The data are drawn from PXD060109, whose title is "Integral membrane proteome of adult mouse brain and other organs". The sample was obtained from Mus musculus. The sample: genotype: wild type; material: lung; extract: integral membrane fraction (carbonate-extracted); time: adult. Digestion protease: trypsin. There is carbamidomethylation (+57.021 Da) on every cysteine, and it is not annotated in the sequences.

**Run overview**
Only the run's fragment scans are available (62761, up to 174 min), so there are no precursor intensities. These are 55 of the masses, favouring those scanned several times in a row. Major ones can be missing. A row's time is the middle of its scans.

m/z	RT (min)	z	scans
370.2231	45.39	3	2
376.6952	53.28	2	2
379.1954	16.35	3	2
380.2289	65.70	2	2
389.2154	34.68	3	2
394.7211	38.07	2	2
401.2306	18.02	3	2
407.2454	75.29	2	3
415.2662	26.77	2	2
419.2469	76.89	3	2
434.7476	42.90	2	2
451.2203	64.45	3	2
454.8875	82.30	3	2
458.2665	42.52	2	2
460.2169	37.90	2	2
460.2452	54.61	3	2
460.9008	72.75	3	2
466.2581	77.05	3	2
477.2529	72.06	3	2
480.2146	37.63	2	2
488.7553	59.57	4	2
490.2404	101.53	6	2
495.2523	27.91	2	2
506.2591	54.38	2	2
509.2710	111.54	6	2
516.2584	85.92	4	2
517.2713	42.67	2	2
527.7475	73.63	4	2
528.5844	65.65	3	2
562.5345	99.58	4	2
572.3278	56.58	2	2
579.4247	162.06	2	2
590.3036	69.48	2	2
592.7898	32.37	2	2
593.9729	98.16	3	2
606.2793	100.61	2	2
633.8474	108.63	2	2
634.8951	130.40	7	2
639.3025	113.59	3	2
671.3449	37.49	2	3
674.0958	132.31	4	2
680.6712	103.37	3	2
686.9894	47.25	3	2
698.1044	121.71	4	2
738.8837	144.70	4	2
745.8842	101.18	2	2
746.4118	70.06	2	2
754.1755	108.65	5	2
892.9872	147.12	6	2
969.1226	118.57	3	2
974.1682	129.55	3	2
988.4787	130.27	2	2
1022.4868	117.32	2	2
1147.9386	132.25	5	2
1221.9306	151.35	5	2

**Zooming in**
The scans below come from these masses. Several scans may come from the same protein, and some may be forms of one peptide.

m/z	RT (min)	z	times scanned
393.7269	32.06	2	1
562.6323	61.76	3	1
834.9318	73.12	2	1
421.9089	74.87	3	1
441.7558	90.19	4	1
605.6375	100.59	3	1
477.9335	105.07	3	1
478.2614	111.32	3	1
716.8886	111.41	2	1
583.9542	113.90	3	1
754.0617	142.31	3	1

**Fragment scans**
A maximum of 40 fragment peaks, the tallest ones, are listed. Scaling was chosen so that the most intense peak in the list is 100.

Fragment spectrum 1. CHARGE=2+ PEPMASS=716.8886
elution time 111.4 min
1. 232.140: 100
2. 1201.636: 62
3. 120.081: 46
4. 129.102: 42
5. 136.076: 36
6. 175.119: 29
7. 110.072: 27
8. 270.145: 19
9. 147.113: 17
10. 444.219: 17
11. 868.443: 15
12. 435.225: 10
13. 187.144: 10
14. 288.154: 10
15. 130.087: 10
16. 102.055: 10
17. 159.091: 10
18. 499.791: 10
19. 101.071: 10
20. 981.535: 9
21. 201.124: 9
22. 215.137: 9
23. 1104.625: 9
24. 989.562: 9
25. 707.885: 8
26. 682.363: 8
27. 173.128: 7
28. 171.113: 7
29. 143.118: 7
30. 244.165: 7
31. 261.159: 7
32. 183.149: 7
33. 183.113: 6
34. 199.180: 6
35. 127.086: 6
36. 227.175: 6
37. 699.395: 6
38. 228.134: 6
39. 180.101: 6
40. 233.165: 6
Possible peptides: {"SSLFLWVRPN[Deamidated]GR": "99%"}
Source protein: Platelet glycoprotein Ib alpha chain (Gp1ba, O35930)
Assignments:
1. 232.140: 100 (y2)
2. 1201.636: 62 (b10)
3. 120.081: 46 (imm. F)
4. 129.102: 42 (?)
5. 136.076: 36 (?)
6. 175.119: 29 (y1)
7. 110.072: 27 (?)
8. 270.145: 19 (b3-H2O)
9. 147.113: 17 (?)
10. 444.219: 17 (y4)
11. 868.443: 15 (y7-NH3)
12. 435.225: 10 (b4)
13. 187.144: 10 (?)
14. 288.154: 10 (b3)
15. 130.087: 10 (?)
16. 102.055: 10 (?)
17. 159.091: 10 (imm. W)
18. 499.791: 10 (?)
19. 101.071: 10 (?)
20. 981.535: 9 (y8-NH3)
21. 201.124: 9 (int SL)
22. 215.137: 9 (?)
23. 1104.625: 9 (?)
24. 989.562: 9 (b8)
25. 707.885: 8 (prec-H2O++)
26. 682.363: 8 (y6-NH3)
27. 173.128: 7 (int SL-CO)
28. 171.113: 7 (?)
29. 143.118: 7 (?)
30. 244.165: 7 (?)
31. 261.159: 7 (int LF)
32. 183.149: 7 (?)
33. 183.113: 6 (int SL-H2O)
34. 199.180: 6 (?)
35. 127.086: 6 (?)
36. 227.175: 6 (?)
37. 699.395: 6 (y6)
38. 228.134: 6 (?)
39. 180.101: 6 (?)
40. 233.165: 6 (int LF-CO)

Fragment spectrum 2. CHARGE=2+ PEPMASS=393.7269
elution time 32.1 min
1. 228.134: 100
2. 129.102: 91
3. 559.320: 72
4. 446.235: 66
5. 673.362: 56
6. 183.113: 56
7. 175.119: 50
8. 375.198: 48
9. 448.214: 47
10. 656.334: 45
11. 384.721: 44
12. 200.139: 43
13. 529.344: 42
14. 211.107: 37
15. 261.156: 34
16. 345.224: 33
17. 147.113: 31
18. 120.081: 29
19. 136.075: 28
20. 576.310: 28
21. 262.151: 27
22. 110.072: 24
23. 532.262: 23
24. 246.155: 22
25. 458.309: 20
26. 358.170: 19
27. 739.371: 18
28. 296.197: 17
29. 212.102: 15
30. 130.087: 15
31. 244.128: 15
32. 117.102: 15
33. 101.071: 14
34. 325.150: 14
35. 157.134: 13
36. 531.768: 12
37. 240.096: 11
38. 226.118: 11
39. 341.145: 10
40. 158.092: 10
Possible peptides: {"LNLANNK": "99%"}
Source protein: Platelet glycoprotein Ib alpha chain (Gp1ba, O35930)
Assignments:
1. 228.134: 100 (b2)
2. 129.102: 91 (y1-H2O)
3. 559.320: 72 (y5)
4. 446.235: 66 (y4)
5. 673.362: 56 (y6)
6. 183.113: 56 (?)
7. 175.119: 50 (?)
8. 375.198: 48 (y3)
9. 448.214: 47 (?)
10. 656.334: 45 (y6-NH3)
11. 384.721: 44 (prec-H2O++)
12. 200.139: 43 (a2)
13. 529.344: 42 (?)
14. 211.107: 37 (b2-NH3)
15. 261.156: 34 (y2)
16. 345.224: 33 (?)
17. 147.113: 31 (y1)
18. 120.081: 29 (?)
19. 136.075: 28 (?)
20. 576.310: 28 (?)
21. 262.151: 27 (?)
22. 110.072: 24 (?)
23. 532.262: 23 (?)
24. 246.155: 22 (?)
25. 458.309: 20 (?)
26. 358.170: 19 (y3-NH3)
27. 739.371: 18 (?)
28. 296.197: 17 (?)
29. 212.102: 15 (?)
30. 130.087: 15 (y1-NH3)
31. 244.128: 15 (y2-NH3)
32. 117.102: 15 (?)
33. 101.071: 14 (?)
34. 325.150: 14 (?)
35. 157.134: 13 (?)
36. 531.768: 12 (?)
37. 240.096: 11 (?)
38. 226.118: 11 (?)
39. 341.145: 10 (?)
40. 158.092: 10 (?)

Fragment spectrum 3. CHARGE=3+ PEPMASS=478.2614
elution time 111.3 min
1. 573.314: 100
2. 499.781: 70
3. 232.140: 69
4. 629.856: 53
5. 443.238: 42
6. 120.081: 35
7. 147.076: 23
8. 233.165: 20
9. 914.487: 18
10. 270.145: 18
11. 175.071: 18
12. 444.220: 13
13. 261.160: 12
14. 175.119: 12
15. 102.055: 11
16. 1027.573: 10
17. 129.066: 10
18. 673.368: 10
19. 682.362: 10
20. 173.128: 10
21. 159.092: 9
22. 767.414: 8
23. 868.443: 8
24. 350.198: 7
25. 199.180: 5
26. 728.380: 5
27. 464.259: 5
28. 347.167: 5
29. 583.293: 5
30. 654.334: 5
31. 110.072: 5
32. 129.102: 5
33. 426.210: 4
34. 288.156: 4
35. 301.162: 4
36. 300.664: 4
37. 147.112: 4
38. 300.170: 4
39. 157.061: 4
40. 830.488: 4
Same neutral mass as scan 1, at another charge and at about the same time. Shared peaks include that scan's b3, y1, y2 and y4.
Possible peptides: {"SSLFLWVRPN[Deamidated]GR": "99%"}
Source protein: Platelet glycoprotein Ib alpha chain (Gp1ba, O35930)
Assignments:
1. 573.314: 100 (y9++)
2. 499.781: 70 (y8++)
3. 232.140: 69 (y2)
4. 629.856: 53 (y10++)
5. 443.238: 42 (y7++)
6. 120.081: 35 (imm. F)
7. 147.076: 23 (a2)
8. 233.165: 20 (int LF-CO)
9. 914.487: 18 (?)
10. 270.145: 18 (b3-H2O)
11. 175.071: 18 (b2)
12. 444.220: 13 (y4)
13. 261.160: 12 (int LF)
14. 175.119: 12 (y1)
15. 102.055: 11 (?)
16. 1027.573: 10 (?)
17. 129.066: 10 (?)
18. 673.368: 10 (y11++)
19. 682.362: 10 (y6-NH3)
20. 173.128: 10 (?)
21. 159.092: 9 (imm. W)
22. 767.414: 8 (?)
23. 868.443: 8 (y7-NH3)
24. 350.198: 7 (y6++)
25. 199.180: 5 (?)
26. 728.380: 5 (?)
27. 464.259: 5 (?)
28. 347.167: 5 (y3)
29. 583.293: 5 (y5-NH3)
30. 654.334: 5 (?)
31. 110.072: 5 (?)
32. 129.102: 5 (?)
33. 426.210: 4 (y4-H2O)
34. 288.156: 4 (b3)
35. 301.162: 4 (?)
36. 300.664: 4 (y5++)
37. 147.112: 4 (?)
38. 300.170: 4 (int LW)
39. 157.061: 4 (b2-H2O)
40. 830.488: 4 (?)

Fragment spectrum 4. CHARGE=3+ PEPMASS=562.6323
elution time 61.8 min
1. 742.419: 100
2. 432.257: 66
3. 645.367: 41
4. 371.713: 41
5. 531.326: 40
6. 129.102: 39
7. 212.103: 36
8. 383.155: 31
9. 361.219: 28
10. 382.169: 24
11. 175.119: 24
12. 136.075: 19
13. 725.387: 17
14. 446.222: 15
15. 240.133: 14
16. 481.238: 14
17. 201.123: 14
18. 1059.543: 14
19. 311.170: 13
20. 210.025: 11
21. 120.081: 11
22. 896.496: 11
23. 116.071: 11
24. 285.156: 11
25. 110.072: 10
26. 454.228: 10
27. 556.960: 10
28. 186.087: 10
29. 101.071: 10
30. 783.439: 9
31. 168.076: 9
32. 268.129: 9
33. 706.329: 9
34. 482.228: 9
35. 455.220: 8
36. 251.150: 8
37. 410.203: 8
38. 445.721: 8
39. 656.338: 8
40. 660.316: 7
Possible peptides: {"QGVDVKDTTPNVASVR": "99%"}
Source protein: Platelet glycoprotein Ib alpha chain (Gp1ba, O35930)
Assignments:
1. 742.419: 100 (y7)
2. 432.257: 66 (y4)
3. 645.367: 41 (y6)
4. 371.713: 41 (y7++)
5. 531.326: 40 (y5)
6. 129.102: 39 (?)
7. 212.103: 36 (int PN)
8. 383.155: 31 (b4-NH3)
9. 361.219: 28 (y3)
10. 382.169: 24 (b4-H2O)
11. 175.119: 24 (y1)
12. 136.075: 19 (?)
13. 725.387: 17 (y7-NH3)
14. 446.222: 15 (int KDTT)
15. 240.133: 14 (?)
16. 481.238: 14 (b5-H2O)
17. 201.123: 14 (?)
18. 1059.543: 14 (y10)
19. 311.170: 13 (int PNV)
20. 210.025: 11 (?)
21. 120.081: 11 (?)
22. 896.496: 11 (?)
23. 116.071: 11 (?)
24. 285.156: 11 (b3)
25. 110.072: 10 (?)
26. 454.228: 10 (?)
27. 556.960: 10 (prec-NH3+++)
28. 186.087: 10 (b2)
29. 101.071: 10 (a1)
30. 783.439: 9 (?)
31. 168.076: 9 (b2-H2O)
32. 268.129: 9 (b3-NH3)
33. 706.329: 9 (?)
34. 482.228: 9 (b5-NH3)
35. 455.220: 8 (?)
36. 251.150: 8 (?)
37. 410.203: 8 (?)
38. 445.721: 8 (?)
39. 656.338: 8 (?)
40. 660.316: 7 (?)

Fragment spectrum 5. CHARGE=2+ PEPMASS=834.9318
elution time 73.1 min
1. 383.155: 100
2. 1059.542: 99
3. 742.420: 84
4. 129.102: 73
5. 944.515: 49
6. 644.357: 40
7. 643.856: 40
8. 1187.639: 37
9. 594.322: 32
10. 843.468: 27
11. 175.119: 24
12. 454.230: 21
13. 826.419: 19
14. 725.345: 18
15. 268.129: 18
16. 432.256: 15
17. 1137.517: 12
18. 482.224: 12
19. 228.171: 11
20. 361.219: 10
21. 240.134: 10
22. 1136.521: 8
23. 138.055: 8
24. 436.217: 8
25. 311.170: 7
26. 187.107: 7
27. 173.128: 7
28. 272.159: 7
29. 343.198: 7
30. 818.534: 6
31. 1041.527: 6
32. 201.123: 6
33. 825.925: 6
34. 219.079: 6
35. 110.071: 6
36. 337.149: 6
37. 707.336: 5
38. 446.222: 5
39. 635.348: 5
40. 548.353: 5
Against scan 4, the neutral mass is about 17.03 Da lighter. The peaks in common include that scan's y1, y3, y4, y7 and y10. Shifted by that mass: scan 4's b3 to 268.129.
Possible peptides: {"[Gln->pyro-Glu]-QGVDVKDTTPNVASVR": "99%"}
Source protein: Platelet glycoprotein Ib alpha chain (Gp1ba, O35930)
Assignments:
1. 383.155: 100 (b4)
2. 1059.542: 99 (y10)
3. 742.420: 84 (y7)
4. 129.102: 73 (?)
5. 944.515: 49 (y9)
6. 644.357: 40 (y12++ isotope)
7. 643.856: 40 (y12++)
8. 1187.639: 37 (y11)
9. 594.322: 32 (y11++)
10. 843.468: 27 (y8)
11. 175.119: 24 (y1)
12. 454.230: 21 (a5)
13. 826.419: 19 (prec-NH3++)
14. 725.345: 18 (b7)
15. 268.129: 18 (b3)
16. 432.256: 15 (y4)
17. 1137.517: 12 (?)
18. 482.224: 12 (b5)
19. 228.171: 11 (int VK)
20. 361.219: 10 (y3)
21. 240.134: 10 (a3)
22. 1136.521: 8 (?)
23. 138.055: 8 (?)
24. 436.217: 8 (?)
25. 311.170: 7 (int PNV)
26. 187.107: 7 (int SV)
27. 173.128: 7 (?)
28. 272.159: 7 (?)
29. 343.198: 7 (int DVK)
30. 818.534: 6 (?)
31. 1041.527: 6 (y10-H2O)
32. 201.123: 6 (?)
33. 825.925: 6 (prec-H2O++)
34. 219.079: 6 (?)
35. 110.071: 6 (?)
36. 337.149: 6 (?)
37. 707.336: 5 (b7-H2O)
38. 446.222: 5 (int KDTT)
39. 635.348: 5 (y12-NH3++)
40. 548.353: 5 (?)

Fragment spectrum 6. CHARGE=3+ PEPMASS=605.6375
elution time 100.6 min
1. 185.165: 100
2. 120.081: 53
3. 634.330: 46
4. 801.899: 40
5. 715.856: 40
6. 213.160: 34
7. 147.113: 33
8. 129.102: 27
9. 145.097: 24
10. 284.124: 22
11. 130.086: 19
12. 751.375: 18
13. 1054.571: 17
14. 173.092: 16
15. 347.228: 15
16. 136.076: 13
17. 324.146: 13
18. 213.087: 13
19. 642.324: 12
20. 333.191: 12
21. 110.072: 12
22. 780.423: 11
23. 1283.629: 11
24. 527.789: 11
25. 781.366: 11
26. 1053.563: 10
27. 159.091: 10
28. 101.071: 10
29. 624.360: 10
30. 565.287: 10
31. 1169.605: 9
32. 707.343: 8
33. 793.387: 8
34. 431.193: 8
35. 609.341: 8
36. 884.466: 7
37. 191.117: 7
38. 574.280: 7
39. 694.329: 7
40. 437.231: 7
Possible peptides: {"HWLQENANNVYLWK": "99%"}
Source protein: Platelet glycoprotein Ib alpha chain (Gp1ba, O35930)
Assignments:
1. 185.165: 100 (?)
2. 120.081: 53 (?)
3. 634.330: 46 (?)
4. 801.899: 40 (?)
5. 715.856: 40 (?)
6. 213.160: 34 (?)
7. 147.113: 33 (y1)
8. 129.102: 27 (y1-H2O)
9. 145.097: 24 (?)
10. 284.124: 22 (?)
11. 130.086: 19 (y1-NH3)
12. 751.375: 18 (?)
13. 1054.571: 17 (?)
14. 173.092: 16 (?)
15. 347.228: 15 (?)
16. 136.076: 13 (imm. Y)
17. 324.146: 13 (b2)
18. 213.087: 13 (?)
19. 642.324: 12 (?)
20. 333.191: 12 (y2)
21. 110.072: 12 (imm. H)
22. 780.423: 11 (?)
23. 1283.629: 11 (?)
24. 527.789: 11 (?)
25. 781.366: 11 (?)
26. 1053.563: 10 (?)
27. 159.091: 10 (imm. W)
28. 101.071: 10 (imm. Q)
29. 624.360: 10 (?)
30. 565.287: 10 (b4)
31. 1169.605: 9 (?)
32. 707.343: 8 (?)
33. 793.387: 8 (?)
34. 431.193: 8 (?)
35. 609.341: 8 (y4)
36. 884.466: 7 (?)
37. 191.117: 7 (?)
38. 574.280: 7 (?)
39. 694.329: 7 (b5)
40. 437.231: 7 (b3)

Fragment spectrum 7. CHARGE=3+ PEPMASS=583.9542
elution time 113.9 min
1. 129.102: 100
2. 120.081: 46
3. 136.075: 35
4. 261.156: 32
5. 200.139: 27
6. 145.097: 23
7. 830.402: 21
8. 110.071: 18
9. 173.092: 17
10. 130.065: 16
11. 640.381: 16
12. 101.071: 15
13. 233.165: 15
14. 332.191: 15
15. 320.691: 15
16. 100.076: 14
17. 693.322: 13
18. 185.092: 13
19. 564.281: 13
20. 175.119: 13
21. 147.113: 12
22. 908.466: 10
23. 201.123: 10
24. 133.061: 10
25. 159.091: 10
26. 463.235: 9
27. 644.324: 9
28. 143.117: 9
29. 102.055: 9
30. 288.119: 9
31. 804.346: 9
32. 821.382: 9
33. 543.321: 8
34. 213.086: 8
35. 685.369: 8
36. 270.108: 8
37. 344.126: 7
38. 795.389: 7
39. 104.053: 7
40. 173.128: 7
Possible peptides: {"ATDLKDWVQETMAKN": "99%"}
Source protein: Haptoglobin (Hp, Q61646)
Assignments:
1. 129.102: 100 (?)
2. 120.081: 46 (?)
3. 136.075: 35 (?)
4. 261.156: 32 (y2)
5. 200.139: 27 (?)
6. 145.097: 23 (a2)
7. 830.402: 21 (b7)
8. 110.071: 18 (?)
9. 173.092: 17 (b2)
10. 130.065: 16 (?)
11. 640.381: 16 (?)
12. 101.071: 15 (imm. Q)
13. 233.165: 15 (?)
14. 332.191: 15 (y3)
15. 320.691: 15 (?)
16. 100.076: 14 (?)
17. 693.322: 13 (y6)
18. 185.092: 13 (?)
19. 564.281: 13 (y5)
20. 175.119: 13 (?)
21. 147.113: 12 (?)
22. 908.466: 10 (?)
23. 201.123: 10 (?)
24. 133.061: 10 (y1)
25. 159.091: 10 (imm. W)
26. 463.235: 9 (y4)
27. 644.324: 9 (b6)
28. 143.117: 9 (?)
29. 102.055: 9 (imm. E)
30. 288.119: 9 (b3)
31. 804.346: 9 (?)
32. 821.382: 9 (y7)
33. 543.321: 8 (?)
34. 213.086: 8 (?)
35. 685.369: 8 (?)
36. 270.108: 8 (b3-H2O)
37. 344.126: 7 (?)
38. 795.389: 7 (?)
39. 104.053: 7 (imm. M)
40. 173.128: 7 (?)

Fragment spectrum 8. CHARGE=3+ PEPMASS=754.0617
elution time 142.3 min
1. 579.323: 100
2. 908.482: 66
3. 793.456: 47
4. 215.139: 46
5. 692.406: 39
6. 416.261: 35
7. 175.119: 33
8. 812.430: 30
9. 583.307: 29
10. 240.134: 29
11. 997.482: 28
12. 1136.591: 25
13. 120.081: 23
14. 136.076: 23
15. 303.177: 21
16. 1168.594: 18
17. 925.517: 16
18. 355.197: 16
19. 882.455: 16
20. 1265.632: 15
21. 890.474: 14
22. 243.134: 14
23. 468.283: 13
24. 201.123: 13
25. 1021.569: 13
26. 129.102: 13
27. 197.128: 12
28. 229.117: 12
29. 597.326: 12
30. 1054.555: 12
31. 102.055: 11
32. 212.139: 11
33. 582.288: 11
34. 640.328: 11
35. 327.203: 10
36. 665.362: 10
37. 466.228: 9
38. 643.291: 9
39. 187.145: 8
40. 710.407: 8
Possible peptides: {"ELPSGLLDGLEDLDTLYLQR": "99%"}
Source protein: Platelet glycoprotein Ib alpha chain (Gp1ba, O35930)
Assignments:
1. 579.323: 100 (y4)
2. 908.482: 66 (y7)
3. 793.456: 47 (y6)
4. 215.139: 46 (a2)
5. 692.406: 39 (y5)
6. 416.261: 35 (y3)
7. 175.119: 33 (y1)
8. 812.430: 30 (?)
9. 583.307: 29 (int PSGLLD)
10. 240.134: 29 (?)
11. 997.482: 28 (?)
12. 1136.591: 25 (y9)
13. 120.081: 23 (?)
14. 136.076: 23 (imm. Y)
15. 303.177: 21 (y2)
16. 1168.594: 18 (?)
17. 925.517: 16 (?)
18. 355.197: 16 (int LPSG)
19. 882.455: 16 (b9)
20. 1265.632: 15 (y10)
21. 890.474: 14 (y7-H2O)
22. 243.134: 14 (b2)
23. 468.283: 13 (int PSGLL)
24. 201.123: 13 (int LD-CO)
25. 1021.569: 13 (y8)
26. 129.102: 13 (?)
27. 197.128: 12 (?)
28. 229.117: 12 (int LD)
29. 597.326: 12 (b6)
30. 1054.555: 12 (?)
31. 102.055: 11 (a1)
32. 212.139: 11 (?)
33. 582.288: 11 (?)
34. 640.328: 11 (?)
35. 327.203: 10 (?)
36. 665.362: 10 (?)
37. 466.228: 9 (b5-H2O)
38. 643.291: 9 (?)
39. 187.145: 8 (?)
40. 710.407: 8 (b7)

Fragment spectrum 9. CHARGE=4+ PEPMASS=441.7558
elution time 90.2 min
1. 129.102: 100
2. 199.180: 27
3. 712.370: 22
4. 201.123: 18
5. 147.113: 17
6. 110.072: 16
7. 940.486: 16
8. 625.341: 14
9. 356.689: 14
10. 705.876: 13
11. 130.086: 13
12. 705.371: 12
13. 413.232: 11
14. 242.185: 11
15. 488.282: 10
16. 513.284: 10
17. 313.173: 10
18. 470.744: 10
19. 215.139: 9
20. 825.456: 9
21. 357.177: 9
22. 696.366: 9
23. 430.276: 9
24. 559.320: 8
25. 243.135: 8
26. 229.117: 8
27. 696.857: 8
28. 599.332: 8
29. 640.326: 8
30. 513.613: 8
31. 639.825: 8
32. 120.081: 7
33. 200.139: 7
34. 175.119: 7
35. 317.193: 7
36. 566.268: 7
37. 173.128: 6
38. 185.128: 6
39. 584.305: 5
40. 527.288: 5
Possible peptides: {"LIKLENLDLSHNNLK": "99%"}
Source protein: Platelet glycoprotein Ib alpha chain (Gp1ba, O35930)
Assignments:
1. 129.102: 100 (y1-H2O)
2. 199.180: 27 (a2)
3. 712.370: 22 (y6)
4. 201.123: 18 (int LS)
5. 147.113: 17 (y1)
6. 110.072: 16 (imm. H)
7. 940.486: 16 (y8)
8. 625.341: 14 (y5)
9. 356.689: 14 (y6++)
10. 705.876: 13 (y12++ isotope)
11. 130.086: 13 (y1-NH3)
12. 705.371: 12 (y12++)
13. 413.232: 11 (y7++)
14. 242.185: 11 (y2-H2O)
15. 488.282: 10 (y4)
16. 513.284: 10 (y13+++)
17. 313.173: 10 (y5++)
18. 470.744: 10 (y8++)
19. 215.139: 9 (int LE-CO)
20. 825.456: 9 (y7)
21. 357.177: 9 (int LEN)
22. 696.366: 9 (y12-H2O++)
23. 430.276: 9 (?)
24. 559.320: 8 (?)
25. 243.135: 8 (int LE)
26. 229.117: 8 (int LD)
27. 696.857: 8 (y12-NH3++)
28. 599.332: 8 (?)
29. 640.326: 8 (y11-H2O++ isotope)
30. 513.613: 8 (?)
31. 639.825: 8 (y11-H2O++)
32. 120.081: 7 (?)
33. 200.139: 7 (?)
34. 175.119: 7 (?)
35. 317.193: 7 (?)
36. 566.268: 7 (?)
37. 173.128: 6 (int LS-CO)
38. 185.128: 6 (?)
39. 584.305: 5 (y10++)
40. 527.288: 5 (y9++)

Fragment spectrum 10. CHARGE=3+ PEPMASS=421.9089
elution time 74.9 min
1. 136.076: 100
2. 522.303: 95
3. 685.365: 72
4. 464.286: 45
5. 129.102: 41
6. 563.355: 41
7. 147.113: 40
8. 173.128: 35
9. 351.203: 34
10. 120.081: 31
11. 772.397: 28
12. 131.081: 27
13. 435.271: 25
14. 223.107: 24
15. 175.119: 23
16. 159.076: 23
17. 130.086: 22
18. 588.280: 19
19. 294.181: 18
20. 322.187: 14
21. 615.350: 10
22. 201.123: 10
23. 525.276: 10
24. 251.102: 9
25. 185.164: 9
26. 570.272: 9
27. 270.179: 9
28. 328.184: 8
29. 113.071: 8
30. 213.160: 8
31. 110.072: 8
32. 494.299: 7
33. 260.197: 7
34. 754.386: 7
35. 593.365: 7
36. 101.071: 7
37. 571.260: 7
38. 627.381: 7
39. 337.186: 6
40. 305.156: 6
Possible peptides: {"M[Oxidation]KPNTLVLGFK": "99%"}
Source protein: Solute carrier family 12 member 2 (Slc12a2, P55012)
Assignments:
1. 136.076: 100 (?)
2. 522.303: 95 (?)
3. 685.365: 72 (?)
4. 464.286: 45 (y4)
5. 129.102: 41 (y1-H2O)
6. 563.355: 41 (y5)
7. 147.113: 40 (y1)
8. 173.128: 35 (?)
9. 351.203: 34 (y3)
10. 120.081: 31 (imm. F)
11. 772.397: 28 (?)
12. 131.081: 27 (?)
13. 435.271: 25 (?)
14. 223.107: 24 (?)
15. 175.119: 23 (?)
16. 159.076: 23 (?)
17. 130.086: 22 (y1-NH3)
18. 588.280: 19 (b5)
19. 294.181: 18 (y2)
20. 322.187: 14 (?)
21. 615.350: 10 (?)
22. 201.123: 10 (?)
23. 525.276: 10 (?)
24. 251.102: 9 (?)
25. 185.164: 9 (?)
26. 570.272: 9 (b5-H2O)
27. 270.179: 9 (int VLG)
28. 328.184: 8 (?)
29. 113.071: 8 (?)
30. 213.160: 8 (?)
31. 110.072: 8 (?)
32. 494.299: 7 (?)
33. 260.197: 7 (?)
34. 754.386: 7 (?)
35. 593.365: 7 (?)
36. 101.071: 7 (?)
37. 571.260: 7 (?)
38. 627.381: 7 (?)
39. 337.186: 6 (?)
40. 305.156: 6 (?)

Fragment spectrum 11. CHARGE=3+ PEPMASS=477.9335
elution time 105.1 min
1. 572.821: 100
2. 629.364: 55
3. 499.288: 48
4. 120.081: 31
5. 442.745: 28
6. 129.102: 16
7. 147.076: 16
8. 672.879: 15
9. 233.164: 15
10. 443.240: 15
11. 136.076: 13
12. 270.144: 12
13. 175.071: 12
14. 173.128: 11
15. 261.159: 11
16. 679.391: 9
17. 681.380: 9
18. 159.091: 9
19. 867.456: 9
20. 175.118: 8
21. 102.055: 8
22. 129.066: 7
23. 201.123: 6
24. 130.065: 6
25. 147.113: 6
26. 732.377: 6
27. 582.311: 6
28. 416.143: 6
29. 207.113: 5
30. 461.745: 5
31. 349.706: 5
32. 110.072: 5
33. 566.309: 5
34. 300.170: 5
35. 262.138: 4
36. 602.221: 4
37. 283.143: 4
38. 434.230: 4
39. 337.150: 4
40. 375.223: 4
Compared with scan 3, this peptide measures about 0.98 Da lighter. Recurring here: scan 3's b2 and y1. Shifted by that mass, divided by the ion's charge: that scan's y4 to 443.240, y5++ to 300.170, y6++ to 349.706, y7++ to 442.745, y8++ to 499.288.
Possible peptides: {"SSLFLWVRPNGR": "99%"}
Source protein: Platelet glycoprotein Ib alpha chain (Gp1ba, O35930)
Assignments:
1. 572.821: 100 (y9++)
2. 629.364: 55 (y10++)
3. 499.288: 48 (y8++)
4. 120.081: 31 (imm. F)
5. 442.745: 28 (y7++)
6. 129.102: 16 (?)
7. 147.076: 16 (a2)
8. 672.879: 15 (y11++)
9. 233.164: 15 (int LF-CO)
10. 443.240: 15 (y4)
11. 136.076: 13 (?)
12. 270.144: 12 (b3-H2O)
13. 175.071: 12 (b2)
14. 173.128: 11 (int SL-CO)
15. 261.159: 11 (int LF)
16. 679.391: 9 (?)
17. 681.380: 9 (y6-NH3)
18. 159.091: 9 (imm. W)
19. 867.456: 9 (y7-NH3)
20. 175.118: 8 (y1)
21. 102.055: 8 (?)
22. 129.066: 7 (?)
23. 201.123: 6 (int SL)
24. 130.065: 6 (?)
25. 147.113: 6 (?)
26. 732.377: 6 (?)
27. 582.311: 6 (y5-NH3)
28. 416.143: 6 (?)
29. 207.113: 5 (?)
30. 461.745: 5 (?)
31. 349.706: 5 (y6++)
32. 110.072: 5 (?)
33. 566.309: 5 (?)
34. 300.170: 5 (y5++)
35. 262.138: 4 (?)
36. 602.221: 4 (?)
37. 283.143: 4 (?)
38. 434.230: 4 (y7-NH3++)
39. 337.150: 4 (?)
40. 375.223: 4 (?)
Probable co-eluting peptide: MHM[Oxidation]WVEDLLDK, 3+, precursor 478.22. Ions: 147.113 = y1; 262.138 = y2; 375.223 = y3; 416.143 = b3; 602.221 = b4; 732.377 = y6

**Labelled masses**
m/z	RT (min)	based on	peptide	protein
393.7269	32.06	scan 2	LNLANNK	Gp1ba
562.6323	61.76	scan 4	QGVDVKDTTPNVASVR	Gp1ba
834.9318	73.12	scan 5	[Gln->pyro-Glu]-QGVDVKDTTPNVASVR	Gp1ba
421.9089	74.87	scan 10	M[Oxidation]KPNTLVLGFK	Slc12a2
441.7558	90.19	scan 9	LIKLENLDLSHNNLK	Gp1ba
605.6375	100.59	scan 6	HWLQENANNVYLWK	Gp1ba
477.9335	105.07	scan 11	SSLFLWVRPNGR	Gp1ba
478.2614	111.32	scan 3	SSLFLWVRPN[Deamidated]GR	Gp1ba
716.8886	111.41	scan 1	SSLFLWVRPN[Deamidated]GR	Gp1ba
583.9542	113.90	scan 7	ATDLKDWVQETMAKN	Hp
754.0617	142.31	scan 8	ELPSGLLDGLEDLDTLYLQR	Gp1ba

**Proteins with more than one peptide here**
- Scans 1, 2, 3, 4, 5, 6, 8, 9 and 11: 6 peptides of Platelet glycoprotein Ib alpha chain (Gp1ba, O35930). These scans cover residues 92-106, 169-175, 178-197, 234-263 and 689-700 of its 734 residues.